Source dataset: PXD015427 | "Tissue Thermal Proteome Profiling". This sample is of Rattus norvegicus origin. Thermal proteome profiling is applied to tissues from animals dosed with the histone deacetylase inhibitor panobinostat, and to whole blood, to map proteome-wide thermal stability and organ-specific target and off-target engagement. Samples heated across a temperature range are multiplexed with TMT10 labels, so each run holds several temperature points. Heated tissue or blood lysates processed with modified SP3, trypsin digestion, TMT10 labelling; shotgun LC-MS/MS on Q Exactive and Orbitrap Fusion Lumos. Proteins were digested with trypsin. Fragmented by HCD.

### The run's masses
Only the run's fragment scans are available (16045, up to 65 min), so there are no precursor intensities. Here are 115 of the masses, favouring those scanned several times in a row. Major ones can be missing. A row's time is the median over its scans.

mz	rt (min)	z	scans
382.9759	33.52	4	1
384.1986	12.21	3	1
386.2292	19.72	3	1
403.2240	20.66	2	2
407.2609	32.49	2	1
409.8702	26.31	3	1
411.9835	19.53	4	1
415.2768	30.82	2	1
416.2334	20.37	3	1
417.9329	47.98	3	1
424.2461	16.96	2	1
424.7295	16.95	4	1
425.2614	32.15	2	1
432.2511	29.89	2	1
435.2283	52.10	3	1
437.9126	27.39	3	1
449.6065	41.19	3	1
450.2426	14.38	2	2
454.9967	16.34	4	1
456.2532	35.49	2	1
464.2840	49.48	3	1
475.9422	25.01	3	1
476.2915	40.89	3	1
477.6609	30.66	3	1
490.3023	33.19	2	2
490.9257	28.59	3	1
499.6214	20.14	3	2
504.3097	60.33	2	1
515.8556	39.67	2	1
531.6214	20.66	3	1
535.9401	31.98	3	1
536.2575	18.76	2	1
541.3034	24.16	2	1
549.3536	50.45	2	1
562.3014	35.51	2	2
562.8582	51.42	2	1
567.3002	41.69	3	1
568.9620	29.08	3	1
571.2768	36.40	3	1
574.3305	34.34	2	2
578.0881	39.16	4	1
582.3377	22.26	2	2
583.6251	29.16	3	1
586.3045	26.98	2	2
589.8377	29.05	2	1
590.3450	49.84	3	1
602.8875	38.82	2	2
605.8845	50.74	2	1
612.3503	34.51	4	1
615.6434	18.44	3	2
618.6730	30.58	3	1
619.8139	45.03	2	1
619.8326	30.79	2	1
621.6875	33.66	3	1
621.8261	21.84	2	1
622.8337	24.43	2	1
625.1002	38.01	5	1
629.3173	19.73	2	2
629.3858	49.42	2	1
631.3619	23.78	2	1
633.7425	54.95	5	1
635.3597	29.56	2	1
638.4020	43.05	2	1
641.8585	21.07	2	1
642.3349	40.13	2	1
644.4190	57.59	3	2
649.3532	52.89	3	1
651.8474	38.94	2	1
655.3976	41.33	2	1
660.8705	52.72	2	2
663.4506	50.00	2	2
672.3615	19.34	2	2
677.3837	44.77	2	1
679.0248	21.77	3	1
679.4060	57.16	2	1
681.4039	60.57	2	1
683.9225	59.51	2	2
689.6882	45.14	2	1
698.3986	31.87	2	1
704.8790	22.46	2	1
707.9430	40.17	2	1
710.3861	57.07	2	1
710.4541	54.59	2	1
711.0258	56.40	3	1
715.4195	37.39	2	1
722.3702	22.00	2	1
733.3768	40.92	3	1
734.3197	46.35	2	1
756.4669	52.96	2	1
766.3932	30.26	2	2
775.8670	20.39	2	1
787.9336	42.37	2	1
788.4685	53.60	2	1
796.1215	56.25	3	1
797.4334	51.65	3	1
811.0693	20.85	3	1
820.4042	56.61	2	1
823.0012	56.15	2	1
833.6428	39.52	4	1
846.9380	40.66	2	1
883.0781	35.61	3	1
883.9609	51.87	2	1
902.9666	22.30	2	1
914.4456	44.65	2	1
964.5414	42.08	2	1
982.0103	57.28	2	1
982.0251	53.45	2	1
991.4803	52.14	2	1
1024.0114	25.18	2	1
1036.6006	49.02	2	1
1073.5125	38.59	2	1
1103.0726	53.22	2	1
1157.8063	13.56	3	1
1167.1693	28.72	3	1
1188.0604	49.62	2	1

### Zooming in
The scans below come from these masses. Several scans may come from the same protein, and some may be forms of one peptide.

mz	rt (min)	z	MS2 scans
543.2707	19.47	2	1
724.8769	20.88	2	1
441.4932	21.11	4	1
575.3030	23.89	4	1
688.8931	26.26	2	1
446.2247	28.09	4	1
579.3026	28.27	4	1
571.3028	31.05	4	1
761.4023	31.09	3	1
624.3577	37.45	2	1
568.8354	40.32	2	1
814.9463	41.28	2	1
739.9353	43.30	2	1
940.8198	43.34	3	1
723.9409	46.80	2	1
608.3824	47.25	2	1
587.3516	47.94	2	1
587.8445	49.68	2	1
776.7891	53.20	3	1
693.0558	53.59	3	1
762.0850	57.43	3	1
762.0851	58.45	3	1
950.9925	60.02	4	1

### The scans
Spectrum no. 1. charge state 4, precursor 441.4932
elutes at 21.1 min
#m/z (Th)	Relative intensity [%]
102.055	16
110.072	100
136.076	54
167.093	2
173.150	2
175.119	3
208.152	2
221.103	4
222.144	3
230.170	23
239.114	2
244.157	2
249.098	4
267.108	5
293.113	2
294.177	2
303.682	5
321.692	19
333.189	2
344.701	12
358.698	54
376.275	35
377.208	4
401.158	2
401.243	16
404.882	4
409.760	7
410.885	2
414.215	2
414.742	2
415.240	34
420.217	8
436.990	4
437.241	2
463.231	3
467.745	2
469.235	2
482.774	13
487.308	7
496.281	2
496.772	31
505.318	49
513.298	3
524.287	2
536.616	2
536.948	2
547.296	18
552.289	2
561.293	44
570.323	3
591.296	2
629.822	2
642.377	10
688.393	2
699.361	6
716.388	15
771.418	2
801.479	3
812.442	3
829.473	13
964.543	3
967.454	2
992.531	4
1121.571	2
Ions assigned: 376.275 y1 +K[TMT6plex], 505.318 y2 +E, 642.377 y3 +H, 321.692 y3++, 771.418 y4 +E, 467.745 y5++ +Y, 524.287 y6++ +L, 294.177 b4++, 716.388 b5 +E, 358.698 b5++, 829.473 b6 +L, 415.240 b6++, 992.531 b7 +Y, 496.772 b7++, 1121.571 b8 +E, 561.293 b8++, 629.822 b9++ +H, 420.217 b9+++, 463.231 b10+++ +E, 487.308 y2-H2O, 244.157 y2-H2O++, 377.208 y4-H2O++, 513.298 b3-NH3, 570.323 b4-NH3, 699.361 b5-NH3, 812.442 b6-NH3, 552.289 b8-H2O++, 688.393 a5, 801.479 a6, 964.543 a7, 436.990 prec-H2O++++, 239.114 int EH-CO, 249.098 int EH-H2O, 267.108 int EH, 293.113 int YE, 102.055 immonium E, 110.072 immonium H, 136.076 immonium Y, 230.170 whole tag, 437.241 prec-H2O++++ 13C
Best candidate: [TMT6plex]-RGSGELYEHEK[TMT6plex] (confidence 0.99)
From: Phosphatidylinositol 4,5-bisphosphate 3-kinase catalytic subunit delta isoform (Pik3cd, A0A8I5Y949)

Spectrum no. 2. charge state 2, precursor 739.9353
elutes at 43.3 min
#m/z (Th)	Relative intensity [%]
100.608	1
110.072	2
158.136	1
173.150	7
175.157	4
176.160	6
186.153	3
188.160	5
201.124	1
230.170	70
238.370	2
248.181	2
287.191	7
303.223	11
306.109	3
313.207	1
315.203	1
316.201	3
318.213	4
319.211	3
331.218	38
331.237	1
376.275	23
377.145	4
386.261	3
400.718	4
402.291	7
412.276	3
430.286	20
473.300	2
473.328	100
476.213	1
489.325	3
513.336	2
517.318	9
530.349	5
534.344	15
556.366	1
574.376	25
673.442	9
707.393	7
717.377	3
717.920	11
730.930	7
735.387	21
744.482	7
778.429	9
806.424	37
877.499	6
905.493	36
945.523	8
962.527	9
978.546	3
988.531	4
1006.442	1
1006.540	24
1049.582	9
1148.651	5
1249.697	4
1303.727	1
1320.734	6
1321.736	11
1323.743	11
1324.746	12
Ions assigned: 376.275 y1 +K[TMT6plex], 473.328 y2 +P, 574.376 y3 +T, 673.442 y4 +V, 744.482 y5 +A, 1049.582 y7 +SW[Dioxidation], 1148.651 y8 +V, 331.218 b1 +[TMT6plex]-T, 430.286 b2 +V, 517.318 b3 +S, 735.387 b4 +W[Dioxidation], 806.424 b5 +A, 905.493 b6 +V, 1006.540 b7 +T, 556.366 y3-H2O, 945.523 y6-NH3, 412.276 b2-H2O, 717.377 b4-H2O, 988.531 b7-H2O, 303.223 a1, 402.291 a2, 489.325 a3, 707.393 a4, 778.429 a5, 877.499 a6, 978.546 a7, 730.930 prec-H2O++, 201.124 int VT, 306.109 int SW[Dioxidation], 377.145 int SW[Dioxidation]A, 476.213 int VSW[Dioxidation]A, 230.170 whole tag
Best candidate: [TMT6plex]-TVSW[Dioxidation]AVTPK[TMT6plex] (confidence 0.90)
From: Alpha-1-macroglobulin (A1m, Q63041)

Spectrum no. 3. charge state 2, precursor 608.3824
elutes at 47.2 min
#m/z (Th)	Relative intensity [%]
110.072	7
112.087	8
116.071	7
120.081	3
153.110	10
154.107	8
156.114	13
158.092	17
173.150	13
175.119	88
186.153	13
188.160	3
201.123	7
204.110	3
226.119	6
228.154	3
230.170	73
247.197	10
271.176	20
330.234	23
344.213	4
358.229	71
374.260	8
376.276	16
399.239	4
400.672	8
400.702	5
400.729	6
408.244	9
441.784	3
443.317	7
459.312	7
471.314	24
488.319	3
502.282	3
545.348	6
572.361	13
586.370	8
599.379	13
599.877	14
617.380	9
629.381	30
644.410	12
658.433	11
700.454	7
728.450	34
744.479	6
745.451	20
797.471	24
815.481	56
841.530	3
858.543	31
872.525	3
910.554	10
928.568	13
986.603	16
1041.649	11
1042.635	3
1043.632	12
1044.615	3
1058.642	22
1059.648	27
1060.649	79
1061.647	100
Ions assigned: 175.119 y1 +R, 488.319 y4 +SIL, 644.410 y6 +GV, 745.451 y7 +T, 858.543 y8 +I, 358.229 b1 +[TMT6plex]-Q, 471.314 b2 +I, 572.361 b3 +T, 629.381 b4 +G, 728.450 b5 +V, 815.481 b6 +S, 928.568 b7 +I, 1041.649 b8 +L, 158.092 y1-NH3, 271.176 y2-NH3, 797.471 b6-H2O, 910.554 b7-H2O, 330.234 a1, 443.317 a2, 700.454 a5, 599.379 prec-H2O++, 599.877 prec-NH3++, 201.123 int SI, 112.087 immonium R-NH3, 230.170 whole tag
Best candidate: [TMT6plex]-QITGVSILR (confidence 0.99)
From: Uridine-cytidine kinase (Uckl1, A0A8I6GA89)

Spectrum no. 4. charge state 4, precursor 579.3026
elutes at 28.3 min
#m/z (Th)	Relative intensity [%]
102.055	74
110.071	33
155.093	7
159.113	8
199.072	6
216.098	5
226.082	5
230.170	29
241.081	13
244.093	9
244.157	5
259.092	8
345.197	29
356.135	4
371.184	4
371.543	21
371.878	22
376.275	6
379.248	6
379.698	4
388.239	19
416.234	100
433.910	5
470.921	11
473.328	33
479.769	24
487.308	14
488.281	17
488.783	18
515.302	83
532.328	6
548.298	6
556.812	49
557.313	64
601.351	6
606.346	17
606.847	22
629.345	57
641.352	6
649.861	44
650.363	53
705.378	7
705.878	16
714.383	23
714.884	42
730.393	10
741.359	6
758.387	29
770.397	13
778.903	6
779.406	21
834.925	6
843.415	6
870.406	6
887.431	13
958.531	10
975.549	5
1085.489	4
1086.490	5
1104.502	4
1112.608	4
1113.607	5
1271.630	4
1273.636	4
Ions assigned: 376.275 y1 +K[TMT6plex], 473.328 y2 +P, 379.248 y4++ +QR, 975.549 y5 +W[Dioxidation], 488.281 y5++, 1112.608 y6 +H, 556.812 y6++, 371.543 y6+++, 606.346 y7++ +V, 649.861 y8++ +S, 714.383 y9++ +E, 778.903 y10++ +E, 345.197 b1 +[TMT6plex]-D, 416.234 b2 +A, 515.302 b3 +V, 629.345 b4 +N, 758.387 b5 +E, 887.431 b6 +E, 958.531 y5-NH3, 479.769 y5-NH3++, 548.298 y6-NH3++, 641.352 y8-NH3++, 705.378 y9-H2O++, 770.397 y10-NH3++, 741.359 b5-NH3, 870.406 b6-NH3, 1085.489 b8-H2O, 388.239 a2, 487.308 a3, 601.351 a4, 730.393 a5, 216.098 int NE-CO, 226.082 int NE-H2O, 241.081 int EE-H2O, 244.093 int NE, 259.092 int EE, 356.135 int HW[Dioxidation], 102.055 immonium E, 110.071 immonium H, 230.170 whole tag, 371.878 y6+++ 13C, 488.783 y5++ 13C, 557.313 y6++ 13C, 606.847 y7++ 13C, 650.363 y8++ 13C, 1086.490 b8-H2O 13C, 1113.607 y6 13C
Best candidate: [TMT6plex]-DAVNEEESVHW[Dioxidation]QRPK[TMT6plex] (confidence 0.90)
From: Alpha-1-macroglobulin (A1m, Q63041)

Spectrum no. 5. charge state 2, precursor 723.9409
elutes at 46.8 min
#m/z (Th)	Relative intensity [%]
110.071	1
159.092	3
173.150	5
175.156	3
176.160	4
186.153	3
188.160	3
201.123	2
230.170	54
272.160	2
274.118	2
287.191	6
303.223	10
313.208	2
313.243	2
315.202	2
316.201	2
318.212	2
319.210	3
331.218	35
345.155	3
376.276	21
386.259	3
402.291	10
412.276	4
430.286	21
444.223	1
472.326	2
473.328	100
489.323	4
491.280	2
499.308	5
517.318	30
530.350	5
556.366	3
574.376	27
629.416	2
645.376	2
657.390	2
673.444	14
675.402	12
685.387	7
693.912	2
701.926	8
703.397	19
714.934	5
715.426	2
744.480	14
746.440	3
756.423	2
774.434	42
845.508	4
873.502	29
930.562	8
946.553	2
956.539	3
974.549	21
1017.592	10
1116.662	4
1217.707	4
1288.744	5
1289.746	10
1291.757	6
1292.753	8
Relative to scan 2, the neutral mass is about 31.99 Da lighter. The peaks in common include that scan's b1, b2, b3, y1, y2, y3, y4 and y5. Shifted by that mass: scan 2's b4 to 703.397, b5 to 774.434, b6 to 873.502, b7 to 974.549, y7 to 1017.592.
Ions assigned: 376.276 y1 +K[TMT6plex], 473.328 y2 +P, 574.376 y3 +T, 673.444 y4 +V, 744.480 y5 +A, 930.562 y6 +W, 1017.592 y7 +S, 1116.662 y8 +V, 331.218 b1 +[TMT6plex]-T, 430.286 b2 +V, 517.318 b3 +S, 703.397 b4 +W, 774.434 b5 +A, 873.502 b6 +V, 974.549 b7 +T, 556.366 y3-H2O, 412.276 b2-H2O, 499.308 b3-H2O, 685.387 b4-H2O, 756.423 b5-H2O, 956.539 b7-H2O, 303.223 a1, 402.291 a2, 489.323 a3, 675.402 a4, 746.440 a5, 845.508 a6, 946.553 a7, 714.934 prec-H2O++, 715.426 prec-NH3++, 201.123 int VT, 272.160 int AVT, 274.118 int SW, 345.155 int SWA, 444.223 int VSWA, 159.092 immonium W, 230.170 whole tag
Best candidate: [TMT6plex]-TVSWAVTPK[TMT6plex] (confidence 0.99)
From: Alpha-1-macroglobulin (A1m, Q63041)

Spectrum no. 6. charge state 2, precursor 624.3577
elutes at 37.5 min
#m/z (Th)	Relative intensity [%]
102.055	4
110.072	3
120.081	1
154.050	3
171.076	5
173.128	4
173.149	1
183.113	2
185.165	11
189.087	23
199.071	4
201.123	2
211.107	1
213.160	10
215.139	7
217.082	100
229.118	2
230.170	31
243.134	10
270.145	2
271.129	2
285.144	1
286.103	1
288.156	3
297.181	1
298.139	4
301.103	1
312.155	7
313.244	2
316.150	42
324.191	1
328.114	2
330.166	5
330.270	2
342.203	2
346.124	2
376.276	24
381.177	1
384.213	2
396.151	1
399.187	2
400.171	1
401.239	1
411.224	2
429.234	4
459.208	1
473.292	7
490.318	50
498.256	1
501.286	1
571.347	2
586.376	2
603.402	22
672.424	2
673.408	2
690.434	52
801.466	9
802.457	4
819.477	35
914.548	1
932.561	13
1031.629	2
Ions assigned: 376.276 y1 +K[TMT6plex], 490.318 y2 +N, 603.402 y3 +L, 690.434 y4 +S, 819.477 y5 +E, 932.561 y6 +L, 1031.629 y7 +V, 217.082 b2 +SE, 316.150 b3 +V, 429.234 b4 +L, 473.292 y2-NH3, 586.376 y3-NH3, 672.424 y4-H2O, 673.408 y4-NH3, 801.466 y5-H2O, 802.457 y5-NH3, 401.239 y5-H2O++, 914.548 y6-H2O, 199.071 b2-H2O, 298.139 b3-H2O, 411.224 b4-H2O, 189.087 a2, 288.156 a3, 173.128 int SL-CO, 183.113 int SL-H2O, 185.165 int VL-CO, 201.123 int SL, 211.107 int EV-H2O, 213.160 int VL, 215.139 int LE-CO, 229.118 int EV, 243.134 int LE, 312.155 int LES-H2O, 324.191 int EVL-H2O, 330.166 int LES, 342.203 int EVL, 102.055 immonium E, 230.170 whole tag
Best candidate: SEVLESLNK[TMT6plex] (confidence 0.99)
From: Alpha-1-macroglobulin (A1m, Q63041)

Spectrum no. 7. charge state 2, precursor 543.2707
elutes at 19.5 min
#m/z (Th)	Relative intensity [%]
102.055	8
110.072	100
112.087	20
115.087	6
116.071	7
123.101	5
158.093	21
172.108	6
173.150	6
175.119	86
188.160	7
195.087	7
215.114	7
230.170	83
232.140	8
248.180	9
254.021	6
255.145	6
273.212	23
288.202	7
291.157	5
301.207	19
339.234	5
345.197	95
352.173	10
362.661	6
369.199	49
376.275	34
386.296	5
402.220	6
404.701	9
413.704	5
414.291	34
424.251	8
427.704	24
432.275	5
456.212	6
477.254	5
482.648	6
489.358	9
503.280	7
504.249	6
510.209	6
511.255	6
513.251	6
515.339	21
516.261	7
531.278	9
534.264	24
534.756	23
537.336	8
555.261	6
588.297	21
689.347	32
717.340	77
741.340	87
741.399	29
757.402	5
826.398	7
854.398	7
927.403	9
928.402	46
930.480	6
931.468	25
Ions assigned: 175.119 y1 +R, 232.140 y2 +G, 369.199 y3 +H, 555.261 y5 +GE, 741.340 y6 +W, 345.197 b1 +[TMT6plex]-D, 531.278 b2 +W, 588.297 b3 +G, 717.340 b4 +E, 854.398 b5 +H, 427.704 b5++, 456.212 b6++ +G, 158.093 y1-NH3, 215.114 y2-NH3, 352.173 y3-NH3, 362.661 y6-NH3++, 503.280 a2, 689.347 a4, 826.398 a5, 534.264 prec-H2O++, 534.756 prec-NH3++, 195.087 int HG, 510.209 int WGEH, 102.055 immonium E, 110.072 immonium H, 112.087 immonium R-NH3, 230.170 whole tag
Best candidate: [TMT6plex]-DWGEHGR (confidence 0.99)
From: a variant or close relative of Scaffold attachment factor B1 (Safb, O88453)

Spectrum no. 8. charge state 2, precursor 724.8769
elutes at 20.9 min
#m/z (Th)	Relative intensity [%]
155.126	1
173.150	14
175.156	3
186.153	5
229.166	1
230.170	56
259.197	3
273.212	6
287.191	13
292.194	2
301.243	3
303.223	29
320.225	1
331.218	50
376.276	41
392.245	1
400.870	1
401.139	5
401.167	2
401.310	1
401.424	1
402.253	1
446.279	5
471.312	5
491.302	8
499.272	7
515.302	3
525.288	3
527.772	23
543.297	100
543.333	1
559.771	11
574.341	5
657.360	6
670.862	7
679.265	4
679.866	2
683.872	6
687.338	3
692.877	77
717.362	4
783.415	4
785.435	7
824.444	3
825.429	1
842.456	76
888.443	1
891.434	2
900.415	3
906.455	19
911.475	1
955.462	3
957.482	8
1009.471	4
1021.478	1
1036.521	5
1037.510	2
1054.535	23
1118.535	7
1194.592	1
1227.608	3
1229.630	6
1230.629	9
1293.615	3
Ions assigned: 376.276 y1 +K[TMT6plex], 491.302 y2 +D, 906.455 y6, 1021.478 y7 +N[Deamidated], 1118.535 y8 +P, 559.771 y8++, 331.218 b1 +[TMT6plex]-T, 543.297 b3 +PN[Deamidated], 574.341 y3-CH4SO, 785.435 y5-CH4SO, 842.456 y6-CH4SO, 888.443 y6-H2O, 957.482 y7-CH4SO, 1054.535 y8-CH4SO, 527.772 y8-CH4SO++, 525.288 b3-H2O, 303.223 a1, 515.302 a3, 692.877 prec-CH4SO++, 230.170 whole tag
Best candidate: [TMT6plex]-TPN[Deamidated]GPNM[Oxidation]DK[TMT6plex] (confidence 0.95)
From: Heat shock protein 105 kDa (Hsph1, Q66HA8)

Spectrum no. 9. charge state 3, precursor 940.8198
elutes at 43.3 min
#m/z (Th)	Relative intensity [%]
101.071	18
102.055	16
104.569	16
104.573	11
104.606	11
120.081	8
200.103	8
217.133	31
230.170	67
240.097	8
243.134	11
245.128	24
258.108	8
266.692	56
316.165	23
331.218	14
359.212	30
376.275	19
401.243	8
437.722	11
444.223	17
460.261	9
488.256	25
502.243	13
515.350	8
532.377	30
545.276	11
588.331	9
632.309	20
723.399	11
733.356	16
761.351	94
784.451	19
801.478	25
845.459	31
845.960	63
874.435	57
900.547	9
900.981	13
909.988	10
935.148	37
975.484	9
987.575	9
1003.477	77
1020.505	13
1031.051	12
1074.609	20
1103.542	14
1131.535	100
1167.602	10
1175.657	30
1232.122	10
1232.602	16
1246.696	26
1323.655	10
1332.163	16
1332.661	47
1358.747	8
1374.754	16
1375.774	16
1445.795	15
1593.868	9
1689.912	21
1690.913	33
Ions assigned: 376.275 y1 +K[TMT6plex], 532.377 y2 +R, 266.692 y2++, 801.478 y5 +GPD, 401.243 y5++, 900.547 y6 +V, 987.575 y7 +S, 1074.609 y8 +S, 1175.657 y9 +T, 588.331 y9++, 1246.696 y10 +A, 1374.754 y11 +Q, 1445.795 y12 +A, 723.399 y12++, 1689.912 y14 +PF, 845.459 y14++, 359.212 b1 +[TMT6plex]-E, 488.256 b2 +E, 545.276 b3 +G, 632.309 b4 +S, 761.351 b5 +E, 874.435 b6 +L, 1003.477 b7 +E, 1131.535 b8 +Q, 515.350 y2-NH3, 784.451 y5-NH3, 900.981 y15-NH3++, 331.218 a1, 460.261 a2, 733.356 a5, 975.484 a7, 1103.542 a8, 935.148 prec-NH3+++, 200.103 int AQ, 217.133 int PF-CO, 240.097 int EQ-H2O, 243.134 int EL, 245.128 int PF, 258.108 int EQ, 316.165 int PFA, 444.223 int QPFA, 101.071 immonium Q, 102.055 immonium E, 120.081 immonium F, 230.170 whole tag, 845.960 y14++ 13C, 1690.913 y14 13C
Best candidate: [TMT6plex]-EEGSELEQPFAQATSSVGPDRK[TMT6plex] (confidence 0.99)
From: Scaffold attachment factor B1 (Safb, O88453)

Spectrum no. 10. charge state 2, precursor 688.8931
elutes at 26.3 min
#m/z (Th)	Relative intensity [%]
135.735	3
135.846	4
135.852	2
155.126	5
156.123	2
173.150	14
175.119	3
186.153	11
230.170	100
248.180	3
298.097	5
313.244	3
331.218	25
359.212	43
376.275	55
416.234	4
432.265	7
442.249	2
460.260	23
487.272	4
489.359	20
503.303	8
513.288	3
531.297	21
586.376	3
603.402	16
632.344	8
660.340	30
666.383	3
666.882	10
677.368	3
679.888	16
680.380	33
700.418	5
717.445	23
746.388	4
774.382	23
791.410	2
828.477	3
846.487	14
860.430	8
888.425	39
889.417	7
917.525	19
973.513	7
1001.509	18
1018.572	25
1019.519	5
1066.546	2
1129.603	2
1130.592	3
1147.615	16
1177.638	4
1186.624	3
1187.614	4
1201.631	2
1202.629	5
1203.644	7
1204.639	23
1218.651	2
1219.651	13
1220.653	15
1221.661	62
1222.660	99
Ions assigned: 376.275 y1 +K[TMT6plex], 489.359 y2 +L, 603.402 y3 +N, 717.445 y4 +N, 846.487 y5 +E, 917.525 y6 +A, 1018.572 y7 +T, 359.212 b1 +[TMT6plex]-E, 460.260 b2 +T, 531.297 b3 +A, 660.340 b4 +E, 774.382 b5 +N, 888.425 b6 +N, 1001.509 b7 +L, 586.376 y3-NH3, 700.418 y4-NH3, 828.477 y5-H2O, 442.249 b2-H2O, 513.288 b3-H2O, 331.218 a1, 432.265 a2, 503.303 a3, 632.344 a4, 746.388 a5, 860.430 a6, 973.513 a7, 679.888 prec-H2O++, 680.380 prec-NH3++, 230.170 whole tag
Best candidate: [TMT6plex]-ETAENNLK[TMT6plex] (confidence 0.99)
From: Heat shock protein 105 kDa (Hsph1, Q66HA8)

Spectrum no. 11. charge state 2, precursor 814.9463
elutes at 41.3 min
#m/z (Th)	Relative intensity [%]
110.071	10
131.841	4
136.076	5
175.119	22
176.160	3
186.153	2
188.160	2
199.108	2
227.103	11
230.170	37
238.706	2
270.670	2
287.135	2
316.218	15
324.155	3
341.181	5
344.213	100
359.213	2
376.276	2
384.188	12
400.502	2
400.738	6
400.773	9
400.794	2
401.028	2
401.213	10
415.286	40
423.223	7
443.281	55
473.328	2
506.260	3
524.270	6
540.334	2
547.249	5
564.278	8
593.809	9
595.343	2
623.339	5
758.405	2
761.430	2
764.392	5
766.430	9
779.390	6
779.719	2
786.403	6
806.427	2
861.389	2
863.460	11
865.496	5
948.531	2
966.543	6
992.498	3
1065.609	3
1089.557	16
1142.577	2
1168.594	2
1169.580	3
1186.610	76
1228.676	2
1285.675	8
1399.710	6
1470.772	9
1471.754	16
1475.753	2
Ions assigned: 175.119 y1 +R, 401.213 y3 +PE, 564.278 y4 +Y, 764.392 y6 +TV, 863.460 y7 +V, 992.498 y8 +E, 1089.557 y9 +P, 1186.610 y10 +P, 593.809 y10++, 1285.675 y11 +V, 344.213 b1 +[TMT6plex]-N, 443.281 b2 +V, 540.334 b3 +P, 766.430 b5 +PE, 865.496 b6 +V, 966.543 b7 +T, 1065.609 b8 +V, 1228.676 b9 +Y, 287.135 y2-NH3, 384.188 y3-NH3, 547.249 y4-NH3, 1168.594 y10-H2O, 1169.580 y10-NH3, 948.531 b7-H2O, 316.218 a1, 415.286 a2, 806.427 prec-NH3++, 199.108 int PE-CO, 227.103 int PE, 324.155 int PPE, 423.223 int VPPE, 524.270 int PPEVT, 623.339 int PPEVTV, 136.076 immonium Y, 230.170 whole tag
Best candidate: [TMT6plex]-NVPPEVTVYPER (confidence 0.99)
From: RT1 class II, DO beta (RT1-DOb, Q6MGA2)

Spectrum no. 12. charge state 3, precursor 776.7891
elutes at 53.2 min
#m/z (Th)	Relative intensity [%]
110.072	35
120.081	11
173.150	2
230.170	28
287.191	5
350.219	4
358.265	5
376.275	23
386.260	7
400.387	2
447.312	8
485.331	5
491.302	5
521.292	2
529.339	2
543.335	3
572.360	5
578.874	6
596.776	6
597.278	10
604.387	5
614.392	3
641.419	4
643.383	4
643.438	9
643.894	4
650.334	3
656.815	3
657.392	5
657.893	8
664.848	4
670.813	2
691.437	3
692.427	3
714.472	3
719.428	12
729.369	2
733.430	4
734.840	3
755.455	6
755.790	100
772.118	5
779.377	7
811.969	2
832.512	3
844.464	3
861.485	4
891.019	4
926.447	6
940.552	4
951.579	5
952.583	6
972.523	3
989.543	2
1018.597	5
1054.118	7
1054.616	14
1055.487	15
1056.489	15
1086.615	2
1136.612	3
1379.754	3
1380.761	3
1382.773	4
Ions assigned: 376.275 y1 +K[TMT6plex], 447.312 y2 +A, 643.438 y4 +PV, 714.472 y5 +A, 287.191 b1 +[TMT6plex]-G, 386.260 b2 +V, 485.331 b3 +V, 572.360 b4 +S, 719.428 b5 +F, 543.335 b8++ +PIR, 657.392 b10++ +VE, 951.579 y8-CH4SO, 1382.773 y11-NH3, 358.265 a2, 691.437 a5, 755.455 prec-CH4SO+++, 120.081 immonium F, 230.170 whole tag, 657.893 b10++ 13C, 952.583 y8-CH4SO 13C
Best candidate: [TMT6plex]-GVVSFPIRVEPGM[Oxidation]APVAK[TMT6plex] (confidence 0.99)
From: Alpha-1-macroglobulin (A1m, Q63041)

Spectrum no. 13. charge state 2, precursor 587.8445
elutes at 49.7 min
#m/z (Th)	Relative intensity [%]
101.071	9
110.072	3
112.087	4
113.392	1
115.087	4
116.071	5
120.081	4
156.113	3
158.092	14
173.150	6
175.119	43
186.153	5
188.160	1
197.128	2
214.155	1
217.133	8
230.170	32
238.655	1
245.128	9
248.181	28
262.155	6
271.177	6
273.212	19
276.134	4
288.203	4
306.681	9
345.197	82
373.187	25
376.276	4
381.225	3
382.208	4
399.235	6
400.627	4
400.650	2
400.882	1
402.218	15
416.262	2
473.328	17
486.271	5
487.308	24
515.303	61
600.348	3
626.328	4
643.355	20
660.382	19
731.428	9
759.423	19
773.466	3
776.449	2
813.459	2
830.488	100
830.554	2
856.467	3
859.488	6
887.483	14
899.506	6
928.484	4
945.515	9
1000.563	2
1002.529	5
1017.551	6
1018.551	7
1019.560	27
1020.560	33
Ions assigned: 175.119 y1 +R, 288.203 y2 +L, 416.262 y3 +Q, 660.382 y5 +PF, 773.466 y6 +I, 830.488 y7 +G, 345.197 b1 +[TMT6plex]-N[Deamidated], 402.218 b2 +G, 515.303 b3 +I, 759.423 b5 +PF, 887.483 b6 +Q, 1000.563 b7 +L, 158.092 y1-NH3, 271.177 y2-NH3, 399.235 y3-NH3, 643.355 y5-NH3, 813.459 y7-NH3, 487.308 a3, 731.428 a5, 859.488 a6, 217.133 int PF-CO, 245.128 int PF, 276.134 int FQ, 373.187 int PFQ, 486.271 int IPFQ, 101.071 immonium Q, 112.087 immonium R-NH3, 120.081 immonium F, 230.170 whole tag
Best candidate: [TMT6plex]-N[Deamidated]GIPFQLR (confidence 0.99)
From: glutathione transferase (Gstt3, A0A8I6GKZ0)

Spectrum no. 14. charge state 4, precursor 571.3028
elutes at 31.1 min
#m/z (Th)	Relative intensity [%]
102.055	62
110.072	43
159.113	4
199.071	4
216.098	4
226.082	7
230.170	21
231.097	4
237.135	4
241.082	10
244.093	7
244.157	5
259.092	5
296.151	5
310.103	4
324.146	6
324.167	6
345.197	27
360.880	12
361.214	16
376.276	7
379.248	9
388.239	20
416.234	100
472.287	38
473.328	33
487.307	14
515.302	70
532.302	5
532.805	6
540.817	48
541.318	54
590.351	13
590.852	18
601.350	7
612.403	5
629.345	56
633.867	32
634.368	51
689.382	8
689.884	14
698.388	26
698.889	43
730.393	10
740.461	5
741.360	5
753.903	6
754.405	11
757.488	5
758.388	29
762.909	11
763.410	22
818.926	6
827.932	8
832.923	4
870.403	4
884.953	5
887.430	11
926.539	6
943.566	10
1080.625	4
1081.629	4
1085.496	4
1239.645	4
Compared with scan 4, the neutral mass is about 32.00 Da lighter. Shared peaks include that scan's b2, b3, b4, b5, b6, y1, y2 and y4++. Shifted by that mass, divided by the ion's charge: that scan's y5 to 943.566, y5++ to 472.287, y6 to 1080.625, y6++ to 540.817, y6+++ to 360.880.
Ions assigned: 376.276 y1 +K[TMT6plex], 473.328 y2 +P, 757.488 y4 +QR, 379.248 y4++, 943.566 y5 +W, 472.287 y5++, 1080.625 y6 +H, 540.817 y6++, 360.880 y6+++, 590.351 y7++ +V, 633.867 y8++ +S, 698.388 y9++ +E, 762.909 y10++ +E, 345.197 b1 +[TMT6plex]-D, 416.234 b2 +A, 515.302 b3 +V, 629.345 b4 +N, 758.388 b5 +E, 887.430 b6 +E, 612.403 y3-NH3, 740.461 y4-NH3, 926.539 y5-NH3, 532.302 y6-NH3++, 689.382 y9-H2O++, 753.903 y10-H2O++, 741.360 b5-NH3, 870.403 b6-NH3, 1085.496 b8-H2O, 388.239 a2, 487.307 a3, 601.350 a4, 730.393 a5, 216.098 int NE-CO, 226.082 int NE-H2O, 231.097 int EE-CO, 237.135 int VH, 241.082 int EE-H2O, 244.093 int NE, 259.092 int EE, 296.151 int HW-CO, 324.146 int HW, 324.167 int SVH, 102.055 immonium E, 110.072 immonium H, 230.170 whole tag, 361.214 y6+++ 13C, 532.805 y6-NH3++ 13C, 541.318 y6++ 13C, 590.852 y7++ 13C, 698.889 y9++ 13C, 1081.629 y6 13C
Best candidate: [TMT6plex]-DAVNEEESVHWQRPK[TMT6plex] (confidence 0.99)
From: Alpha-1-macroglobulin (A1m, Q63041)

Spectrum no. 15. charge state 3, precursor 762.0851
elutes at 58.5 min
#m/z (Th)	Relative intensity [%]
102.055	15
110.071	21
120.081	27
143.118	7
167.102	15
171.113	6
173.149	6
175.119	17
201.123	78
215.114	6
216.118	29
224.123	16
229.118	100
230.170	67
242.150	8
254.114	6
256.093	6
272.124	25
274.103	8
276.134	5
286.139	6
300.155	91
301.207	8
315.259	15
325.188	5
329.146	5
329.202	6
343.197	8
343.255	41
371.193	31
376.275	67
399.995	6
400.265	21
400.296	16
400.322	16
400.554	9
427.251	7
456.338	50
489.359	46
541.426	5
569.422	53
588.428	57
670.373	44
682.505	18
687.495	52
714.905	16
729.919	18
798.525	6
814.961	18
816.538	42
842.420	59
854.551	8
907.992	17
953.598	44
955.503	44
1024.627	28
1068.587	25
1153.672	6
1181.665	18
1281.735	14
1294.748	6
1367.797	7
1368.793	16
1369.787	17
Ions assigned: 376.275 y1 +K[TMT6plex], 489.359 y2 +L, 588.428 y3 +V, 687.495 y4 +V, 816.538 y5 +E, 953.598 y6 +H, 1024.627 y7 +A, 1153.672 y8 +E, 1281.735 y9 +Q, 714.905 y10++ +F, 814.961 y12++ +SL, 907.992 y14++ +GE, 229.118 b2 +VE, 300.155 b3 +A, 371.193 b4 +A, 798.525 y5-H2O, 201.123 a2, 343.197 a4, 143.118 int AV-CO, 171.113 int AV, 242.150 int AAV, 254.114 int EAA-H2O, 256.093 int GES-H2O, 272.124 int EAA, 274.103 int GES, 276.134 int FQ, 286.139 int VGE, 329.146 int QEA, 102.055 immonium E, 110.071 immonium H, 120.081 immonium F, 230.170 whole tag
Best candidate: VEAAVGESLFQEAHEVVLK[TMT6plex] (confidence 0.99)
From: glutathione transferase (Gstt3, A0A8I6GKZ0)

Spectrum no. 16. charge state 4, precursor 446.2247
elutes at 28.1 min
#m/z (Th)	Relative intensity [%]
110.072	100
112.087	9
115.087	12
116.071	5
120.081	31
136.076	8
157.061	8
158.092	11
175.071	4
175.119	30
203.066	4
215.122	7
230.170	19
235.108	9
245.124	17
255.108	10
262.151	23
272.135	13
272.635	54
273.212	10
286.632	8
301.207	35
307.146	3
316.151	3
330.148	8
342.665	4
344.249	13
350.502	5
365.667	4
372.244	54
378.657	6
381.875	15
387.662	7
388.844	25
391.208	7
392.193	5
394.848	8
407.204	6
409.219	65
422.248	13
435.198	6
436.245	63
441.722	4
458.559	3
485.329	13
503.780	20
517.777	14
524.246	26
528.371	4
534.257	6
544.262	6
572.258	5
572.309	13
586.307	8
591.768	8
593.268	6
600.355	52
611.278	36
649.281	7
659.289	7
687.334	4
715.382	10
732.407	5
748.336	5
Ions assigned: 175.119 y1 +R, 262.151 y2 +S, 409.219 y3 +F, 524.246 y4 +D, 611.278 y5 +S, 748.336 y6 +H, 534.257 y8++ +RY, 591.768 y9++ +D, 394.848 y9+++, 649.281 y10++ +D, 301.207 b1 +[TMT6plex]-A, 372.244 b2 +A, 485.329 b3 +L, 600.355 b4 +D, 715.382 b5 +D, 436.245 b6++ +R, 517.777 b7++ +Y, 586.307 b8++ +H, 391.208 b8+++, 687.334 b10++ +SD, 458.559 b10+++, 158.092 y1-NH3, 245.124 y2-NH3, 392.193 y3-NH3, 593.268 y5-H2O, 365.667 y6-H2O++, 273.212 a1, 344.249 a2, 441.722 prec-H2O++++, 175.071 int SD-CO, 203.066 int SD, 235.108 int FS, 272.135 int DR, 435.198 int DRY, 544.262 int RYHS, 572.258 int DRYH, 110.072 immonium H, 112.087 immonium R-NH3, 120.081 immonium F, 136.076 immonium Y, 230.170 whole tag
Best candidate: [TMT6plex]-AALDDRYHSDFSR (confidence 0.99)
From: Scaffold attachment factor B1 (Safb, O88453)

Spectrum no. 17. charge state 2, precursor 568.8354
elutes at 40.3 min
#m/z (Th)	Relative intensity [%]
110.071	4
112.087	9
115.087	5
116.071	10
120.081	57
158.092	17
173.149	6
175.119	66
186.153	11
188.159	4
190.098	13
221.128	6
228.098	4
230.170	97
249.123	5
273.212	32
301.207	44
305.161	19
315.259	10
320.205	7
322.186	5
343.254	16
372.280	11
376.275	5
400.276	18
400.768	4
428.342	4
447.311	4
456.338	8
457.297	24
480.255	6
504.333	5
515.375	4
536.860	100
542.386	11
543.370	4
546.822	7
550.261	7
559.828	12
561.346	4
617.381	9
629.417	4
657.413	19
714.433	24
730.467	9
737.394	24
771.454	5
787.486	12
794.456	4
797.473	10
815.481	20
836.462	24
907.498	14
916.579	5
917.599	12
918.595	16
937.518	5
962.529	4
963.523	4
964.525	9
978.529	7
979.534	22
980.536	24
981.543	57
Ions assigned: 175.119 y1 +R, 322.186 y2 +F, 480.255 y4 +GT, 737.394 y7 +GLS, 836.462 y8 +V, 301.207 b1 +[TMT6plex]-A, 400.276 b2 +V, 457.297 b3 +G, 657.413 b5 +LS, 714.433 b6 +G, 815.481 b7 +T, 158.092 y1-NH3, 305.161 y2-NH3, 550.261 y5-NH3, 797.473 b7-H2O, 273.212 a1, 372.280 a2, 629.417 a5, 787.486 a7, 559.828 prec-H2O++, 221.128 int TF-CO, 249.123 int TF, 112.087 immonium R-NH3, 120.081 immonium F, 230.170 whole tag
Best candidate: [TMT6plex]-AVGLSGTFR (confidence 0.99)
From: Collagen alpha-1(XVIII) chain (Col18a1, A0A8I6GLR1)

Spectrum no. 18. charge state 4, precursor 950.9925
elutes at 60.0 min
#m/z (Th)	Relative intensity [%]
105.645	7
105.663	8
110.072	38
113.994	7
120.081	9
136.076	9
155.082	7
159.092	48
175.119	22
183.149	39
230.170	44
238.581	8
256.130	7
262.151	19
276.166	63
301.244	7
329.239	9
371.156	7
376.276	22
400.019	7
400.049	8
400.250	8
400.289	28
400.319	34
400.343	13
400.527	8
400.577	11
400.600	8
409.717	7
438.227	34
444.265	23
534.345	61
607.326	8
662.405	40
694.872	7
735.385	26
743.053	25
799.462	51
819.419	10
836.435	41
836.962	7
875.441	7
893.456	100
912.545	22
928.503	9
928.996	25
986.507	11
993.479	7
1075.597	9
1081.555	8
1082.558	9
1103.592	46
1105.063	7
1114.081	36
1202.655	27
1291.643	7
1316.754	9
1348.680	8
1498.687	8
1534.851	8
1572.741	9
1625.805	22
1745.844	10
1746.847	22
Ions assigned: 376.276 y1 +K[TMT6plex], 534.345 y3 +GT, 662.405 y4 +Q, 799.462 y5 +H, 912.545 y6 +I, 1316.754 y9 +YQL, 1534.851 y11 +AF, 928.996 y14++ +GQH, 986.507 y15++ +N[Deamidated], 1114.081 y18++ +PGT, 743.053 y18+++, 329.239 b1 +[TMT6plex]-V, 444.265 b2 +D, 607.326 b3 +Y, 735.385 b4 +Q, 836.435 b5 +T, 893.456 b6 +G, 1103.592 b8 +PI, 1202.655 b9 +V, 1105.063 y18-H2O++, 1291.643 y21-NH3++, 875.441 b6-H2O, 1625.805 b27-NH3++, 301.244 a1, 1075.597 a8, 155.082 int GP, 256.130 int TGP, 371.156 int PGTN[Deamidated], 110.072 immonium H, 120.081 immonium F, 136.076 immonium Y, 159.092 immonium W, 230.170 whole tag
Best candidate: [TMT6plex]-VDYQTGPIVWGEPGTN[Deamidated]GQHAFYQLIHQGTK[TMT6plex] (confidence 0.90)
From: Glucose-6-phosphate isomerase (Gpi, Q6P6V0)

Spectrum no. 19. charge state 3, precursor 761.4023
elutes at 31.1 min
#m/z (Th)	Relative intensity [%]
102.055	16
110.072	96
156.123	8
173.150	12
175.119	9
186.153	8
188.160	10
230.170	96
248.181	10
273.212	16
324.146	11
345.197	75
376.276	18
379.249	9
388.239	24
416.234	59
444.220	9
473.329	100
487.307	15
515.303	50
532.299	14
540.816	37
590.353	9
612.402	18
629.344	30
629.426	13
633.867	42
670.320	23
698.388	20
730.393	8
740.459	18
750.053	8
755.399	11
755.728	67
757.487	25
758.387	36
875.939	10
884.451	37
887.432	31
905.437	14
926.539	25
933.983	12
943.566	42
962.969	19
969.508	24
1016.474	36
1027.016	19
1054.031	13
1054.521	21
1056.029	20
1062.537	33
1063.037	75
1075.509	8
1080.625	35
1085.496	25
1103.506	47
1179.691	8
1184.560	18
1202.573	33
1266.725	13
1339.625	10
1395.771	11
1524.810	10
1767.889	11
The same neutral mass as scan 14, in a different charge state and at about the same time. Recurring here: scan 14's y4, y4++, y5, y6, y6++, y7++, y8++ and y9++.
Ions assigned: 376.276 y1 +K[TMT6plex], 473.329 y2 +P, 629.426 y3 +R, 757.487 y4 +Q, 379.249 y4++, 943.566 y5 +W, 1080.625 y6 +H, 540.816 y6++, 1179.691 y7 +V, 590.353 y7++, 1266.725 y8 +S, 633.867 y8++, 1395.771 y9 +E, 698.388 y9++, 1524.810 y10 +E, 1767.889 y12 +NE, 884.451 y12++, 933.983 y13++ +V, 969.508 y14++ +A, 345.197 b1 +[TMT6plex]-D, 416.234 b2 +A, 515.303 b3 +V, 629.344 b4 +N, 758.387 b5 +E, 887.432 b6 +E, 1016.474 b7 +E, 1103.506 b8 +S, 1202.573 b9 +V, 1339.625 b10 +H, 670.320 b10++, 905.437 b13++ +WQR, 612.402 y3-NH3, 740.459 y4-NH3, 926.539 y5-NH3, 532.299 y6-NH3++, 875.939 y12-NH3++, 1085.496 b8-H2O, 1184.560 b9-H2O, 388.239 a2, 487.307 a3, 730.393 a5, 1075.509 a8, 755.399 prec-H2O+++, 755.728 prec-NH3+++, 324.146 int HW, 102.055 immonium E, 110.072 immonium H, 230.170 whole tag
Best candidate: [TMT6plex]-DAVNEEESVHWQRPK[TMT6plex] (confidence 0.99)
From: Alpha-1-macroglobulin (A1m, Q63041)

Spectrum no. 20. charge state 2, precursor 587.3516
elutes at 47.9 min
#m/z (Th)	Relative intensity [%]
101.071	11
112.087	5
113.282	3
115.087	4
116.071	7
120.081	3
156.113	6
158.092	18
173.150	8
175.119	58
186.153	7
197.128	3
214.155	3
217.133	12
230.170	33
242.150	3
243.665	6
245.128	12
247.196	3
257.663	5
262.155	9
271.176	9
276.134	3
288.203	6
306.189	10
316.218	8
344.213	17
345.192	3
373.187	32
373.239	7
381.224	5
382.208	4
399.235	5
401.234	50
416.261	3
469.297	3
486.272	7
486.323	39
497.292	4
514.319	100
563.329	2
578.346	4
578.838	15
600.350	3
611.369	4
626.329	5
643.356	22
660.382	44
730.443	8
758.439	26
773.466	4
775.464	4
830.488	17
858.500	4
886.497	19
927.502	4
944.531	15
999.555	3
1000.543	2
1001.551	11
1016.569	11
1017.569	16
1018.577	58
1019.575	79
Relative to scan 13, the neutral mass is about 0.99 Da lighter. Shared peaks include scan 13's y1, y2, y3, y5, y6 and y7. Moved by the same mass: that scan's b1 to 344.213, b2 to 401.234, b3 to 514.319, b5 to 758.439, b6 to 886.497.
Ions assigned: 175.119 y1 +R, 288.203 y2 +L, 416.261 y3 +Q, 563.329 y4 +F, 660.382 y5 +P, 773.466 y6 +I, 830.488 y7 +G, 344.213 b1 +[TMT6plex]-N, 401.234 b2 +G, 514.319 b3 +I, 611.369 b4 +P, 758.439 b5 +F, 886.497 b6 +Q, 158.092 y1-NH3, 271.176 y2-NH3, 399.235 y3-NH3, 643.356 y5-NH3, 497.292 b3-NH3, 316.218 a1, 373.239 a2, 486.323 a3, 730.443 a5, 858.500 a6, 578.346 prec-H2O++, 578.838 prec-NH3++, 214.155 int QL-CO, 217.133 int PF-CO, 242.150 int QL, 245.128 int PF, 276.134 int FQ, 373.187 int PFQ, 486.272 int IPFQ, 101.071 immonium Q, 112.087 immonium R-NH3, 120.081 immonium F, 230.170 whole tag
Best candidate: [TMT6plex]-NGIPFQLR (confidence 0.99)
From: glutathione transferase (Gstt3, A0A8I6GKZ0)

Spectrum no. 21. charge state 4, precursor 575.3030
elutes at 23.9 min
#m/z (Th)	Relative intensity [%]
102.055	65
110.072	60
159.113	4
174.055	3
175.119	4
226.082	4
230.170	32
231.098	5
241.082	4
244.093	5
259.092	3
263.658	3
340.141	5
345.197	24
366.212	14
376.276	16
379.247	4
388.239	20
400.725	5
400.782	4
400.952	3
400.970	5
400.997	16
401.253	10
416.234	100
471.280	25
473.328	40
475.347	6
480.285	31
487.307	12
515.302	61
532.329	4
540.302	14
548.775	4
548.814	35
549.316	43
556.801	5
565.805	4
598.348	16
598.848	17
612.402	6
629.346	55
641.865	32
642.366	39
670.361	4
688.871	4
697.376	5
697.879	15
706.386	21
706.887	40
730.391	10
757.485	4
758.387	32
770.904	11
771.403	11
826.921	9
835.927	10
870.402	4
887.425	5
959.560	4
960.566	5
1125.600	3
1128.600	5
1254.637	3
Compared with scan 19, this peptide measures about 16.00 Da heavier. Shared peaks include scan 19's b3, b4, b5, b6, y1, y2, y4 and y4++. Moved by the same mass, divided by the ion's charge: that scan's y5 to 959.560, y6++ to 548.814, y7++ to 598.348, y8++ to 641.865, y9++ to 706.386.
Ions assigned: 376.276 y1 +K[TMT6plex], 473.328 y2 +P, 757.485 y4 +QR, 379.247 y4++, 959.560 y5 +W[Oxidation], 480.285 y5++, 548.814 y6++ +H, 366.212 y6+++, 598.348 y7++ +V, 641.865 y8++ +S, 706.386 y9++ +E, 770.904 y10++ +E, 345.197 b1 +[TMT6plex]-D, 416.234 b2 +A, 515.302 b3 +V, 629.346 b4 +N, 758.387 b5 +E, 887.425 b6 +E, 612.402 y3-NH3, 540.302 y6-NH3++, 697.376 y9-H2O++, 697.879 y9-NH3++, 826.921 y11-NH3++, 870.402 b6-NH3, 388.239 a2, 487.307 a3, 730.391 a5, 226.082 int NE-H2O, 231.098 int EE-CO, 241.082 int EE-H2O, 244.093 int NE, 259.092 int EE, 340.141 int HW[Oxidation], 102.055 immonium E, 110.072 immonium H, 230.170 whole tag, 549.316 y6++ 13C, 598.848 y7++ 13C, 642.366 y8++ 13C, 771.403 y10++ 13C
Best candidate: [TMT6plex]-DAVNEEESVHW[Oxidation]QRPK[TMT6plex] (confidence 0.90)
From: Alpha-1-macroglobulin (A1m, Q63041)

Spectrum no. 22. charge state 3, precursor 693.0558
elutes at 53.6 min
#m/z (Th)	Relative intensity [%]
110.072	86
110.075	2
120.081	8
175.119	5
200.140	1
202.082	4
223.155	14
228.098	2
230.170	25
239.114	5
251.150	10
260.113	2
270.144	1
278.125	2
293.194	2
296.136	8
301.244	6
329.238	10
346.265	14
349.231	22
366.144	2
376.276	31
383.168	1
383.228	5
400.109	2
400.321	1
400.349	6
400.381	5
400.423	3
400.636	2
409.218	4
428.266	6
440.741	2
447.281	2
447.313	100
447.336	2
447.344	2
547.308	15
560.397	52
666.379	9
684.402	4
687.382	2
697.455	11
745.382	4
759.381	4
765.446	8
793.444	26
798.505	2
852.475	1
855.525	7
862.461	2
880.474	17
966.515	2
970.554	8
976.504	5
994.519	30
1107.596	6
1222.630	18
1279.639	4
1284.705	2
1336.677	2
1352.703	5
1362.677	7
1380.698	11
Ions assigned: 376.276 y1 +K[TMT6plex], 447.313 y2 +A, 560.397 y3 +I, 697.455 y4 +H, 349.231 y4++, 798.505 y5 +T, 855.525 y6 +G, 428.266 y6++, 970.554 y7 +D, 1284.705 y10 +SNI, 329.238 b1 +[TMT6plex]-V, 547.308 b2 +W[Dioxidation], 793.444 b4 +FV, 880.474 b5 +S, 994.519 b6 +N, 1107.596 b7 +I, 1222.630 b8 +D, 1380.698 b10 +GT, 759.381 b11++ +H, 862.461 b5-H2O, 976.504 b6-H2O, 1362.677 b10-H2O, 301.244 a1, 666.379 a3, 765.446 a4, 852.475 a5, 1352.703 a10, 687.382 prec-NH3+++, 202.082 int SN, 223.155 int HI-CO, 239.114 int TH, 251.150 int HI, 278.125 int GTH-H2O, 296.136 int GTH, 366.144 int W[Dioxidation]F, 409.218 int GTHI, 110.072 immonium H, 120.081 immonium F, 230.170 whole tag
Best candidate: [TMT6plex]-VW[Dioxidation]FVSNIDGTHIAK[TMT6plex] (confidence 0.90)
From: Glucose-6-phosphate isomerase (Gpi, Q6P6V0)

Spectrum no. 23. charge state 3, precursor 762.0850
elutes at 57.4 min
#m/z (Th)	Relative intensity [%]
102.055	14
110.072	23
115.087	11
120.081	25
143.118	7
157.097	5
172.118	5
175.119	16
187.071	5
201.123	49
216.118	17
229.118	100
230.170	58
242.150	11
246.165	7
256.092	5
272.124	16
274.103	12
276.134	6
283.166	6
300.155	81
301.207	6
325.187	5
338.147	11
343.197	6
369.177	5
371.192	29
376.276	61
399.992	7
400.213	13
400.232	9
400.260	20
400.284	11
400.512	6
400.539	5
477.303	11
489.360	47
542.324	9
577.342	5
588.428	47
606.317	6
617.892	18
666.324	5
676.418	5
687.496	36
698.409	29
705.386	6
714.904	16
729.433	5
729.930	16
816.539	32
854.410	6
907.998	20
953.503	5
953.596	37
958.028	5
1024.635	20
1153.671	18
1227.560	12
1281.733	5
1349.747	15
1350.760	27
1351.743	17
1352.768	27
Same precursor as scan 15. The peaks in common include that scan's y4, y5, y6, y7, y8, y9, y10++ and y14++.
Ions assigned: 376.276 y1 +K[TMT6plex], 489.360 y2 +L, 588.428 y3 +V, 687.496 y4 +V, 816.539 y5 +E, 953.596 y6 +H, 477.303 y6++, 1024.635 y7 +A, 1153.671 y8 +E, 577.342 y8++, 1281.733 y9 +Q, 714.904 y10++ +F, 907.998 y14++, 229.118 b2 +VE, 300.155 b3 +A, 371.192 b4 +A, 400.260 y5-NH3++, 201.123 a2, 343.197 a4, 157.097 int VG, 187.071 int GE, 242.150 int AAV, 256.092 int GES-H2O, 272.124 int EAA, 274.103 int GES, 276.134 int FQ, 338.147 int EAH, 102.055 immonium E, 110.072 immonium H, 120.081 immonium F, 230.170 whole tag
Best candidate: VEAAVGESLFQEAHEVVLK[TMT6plex] (confidence 0.99)
From: glutathione transferase (Gstt3, A0A8I6GKZ0)

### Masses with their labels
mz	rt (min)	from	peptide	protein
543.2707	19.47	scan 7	[TMT6plex]-DWGEHGR	a variant or close relative of Safb
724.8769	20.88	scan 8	[TMT6plex]-TPN[Deamidated]GPNM[Oxidation]DK[TMT6plex]	Hsph1
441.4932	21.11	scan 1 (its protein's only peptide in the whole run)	[TMT6plex]-RGSGELYEHEK[TMT6plex]	Pik3cd (rests on one peptide)
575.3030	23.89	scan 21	[TMT6plex]-DAVNEEESVHW[Oxidation]QRPK[TMT6plex]	A1m
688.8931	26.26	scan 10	[TMT6plex]-ETAENNLK[TMT6plex]	Hsph1
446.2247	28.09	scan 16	[TMT6plex]-AALDDRYHSDFSR	Safb
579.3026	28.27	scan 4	[TMT6plex]-DAVNEEESVHW[Dioxidation]QRPK[TMT6plex]	A1m
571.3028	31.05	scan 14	[TMT6plex]-DAVNEEESVHWQRPK[TMT6plex]	A1m
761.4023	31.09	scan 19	[TMT6plex]-DAVNEEESVHWQRPK[TMT6plex]	A1m
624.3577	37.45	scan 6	SEVLESLNK[TMT6plex]	A1m
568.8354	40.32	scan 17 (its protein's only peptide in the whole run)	[TMT6plex]-AVGLSGTFR	Col18a1 (rests on one peptide)
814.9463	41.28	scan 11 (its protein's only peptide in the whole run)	[TMT6plex]-NVPPEVTVYPER	RT1-DOb (rests on one peptide)
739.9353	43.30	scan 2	[TMT6plex]-TVSW[Dioxidation]AVTPK[TMT6plex]	A1m
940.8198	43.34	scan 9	[TMT6plex]-EEGSELEQPFAQATSSVGPDRK[TMT6plex]	Safb
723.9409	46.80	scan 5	[TMT6plex]-TVSWAVTPK[TMT6plex]	A1m
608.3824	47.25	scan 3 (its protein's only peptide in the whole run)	[TMT6plex]-QITGVSILR	Uckl1 (rests on one peptide)
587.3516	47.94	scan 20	[TMT6plex]-NGIPFQLR	Gstt3
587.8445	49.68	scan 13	[TMT6plex]-N[Deamidated]GIPFQLR	Gstt3
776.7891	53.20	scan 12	[TMT6plex]-GVVSFPIRVEPGM[Oxidation]APVAK[TMT6plex]	A1m
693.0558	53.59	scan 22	[TMT6plex]-VW[Dioxidation]FVSNIDGTHIAK[TMT6plex]	Gpi
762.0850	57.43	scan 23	VEAAVGESLFQEAHEVVLK[TMT6plex]	Gstt3
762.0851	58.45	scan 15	VEAAVGESLFQEAHEVVLK[TMT6plex]	Gstt3
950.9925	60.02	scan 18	[TMT6plex]-VDYQTGPIVWGEPGTN[Deamidated]GQHAFYQLIHQGTK[TMT6plex]	Gpi

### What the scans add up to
- Scans 2, 4, 5, 6, 12, 14, 19 and 21: 4 peptides of Alpha-1-macroglobulin (A1m, Q63041). These scans cover residues 521-538, 869-877 and 1178-1201 of its 1500 residues.
- Scans 7, 9 and 16: 3 peptides of Scaffold attachment factor B1 (Safb, O88453) or of its close relatives.
- Scans 8 and 10: 2 peptides of Heat shock protein 105 kDa (Hsph1, Q66HA8). These scans cover residues 127-134 and 816-824 of its 858 residues.
- Scans 13, 15, 20 and 23: 2 peptides of glutathione transferase (Gstt3, A0A8I6GKZ0). These scans cover residues 81-88 and 255-273 of its 298 residues.
- Scans 18 and 22: 2 peptides of Glucose-6-phosphate isomerase (Gpi, Q6P6V0). These scans cover residues 181-194 and 371-400 of its 558 residues.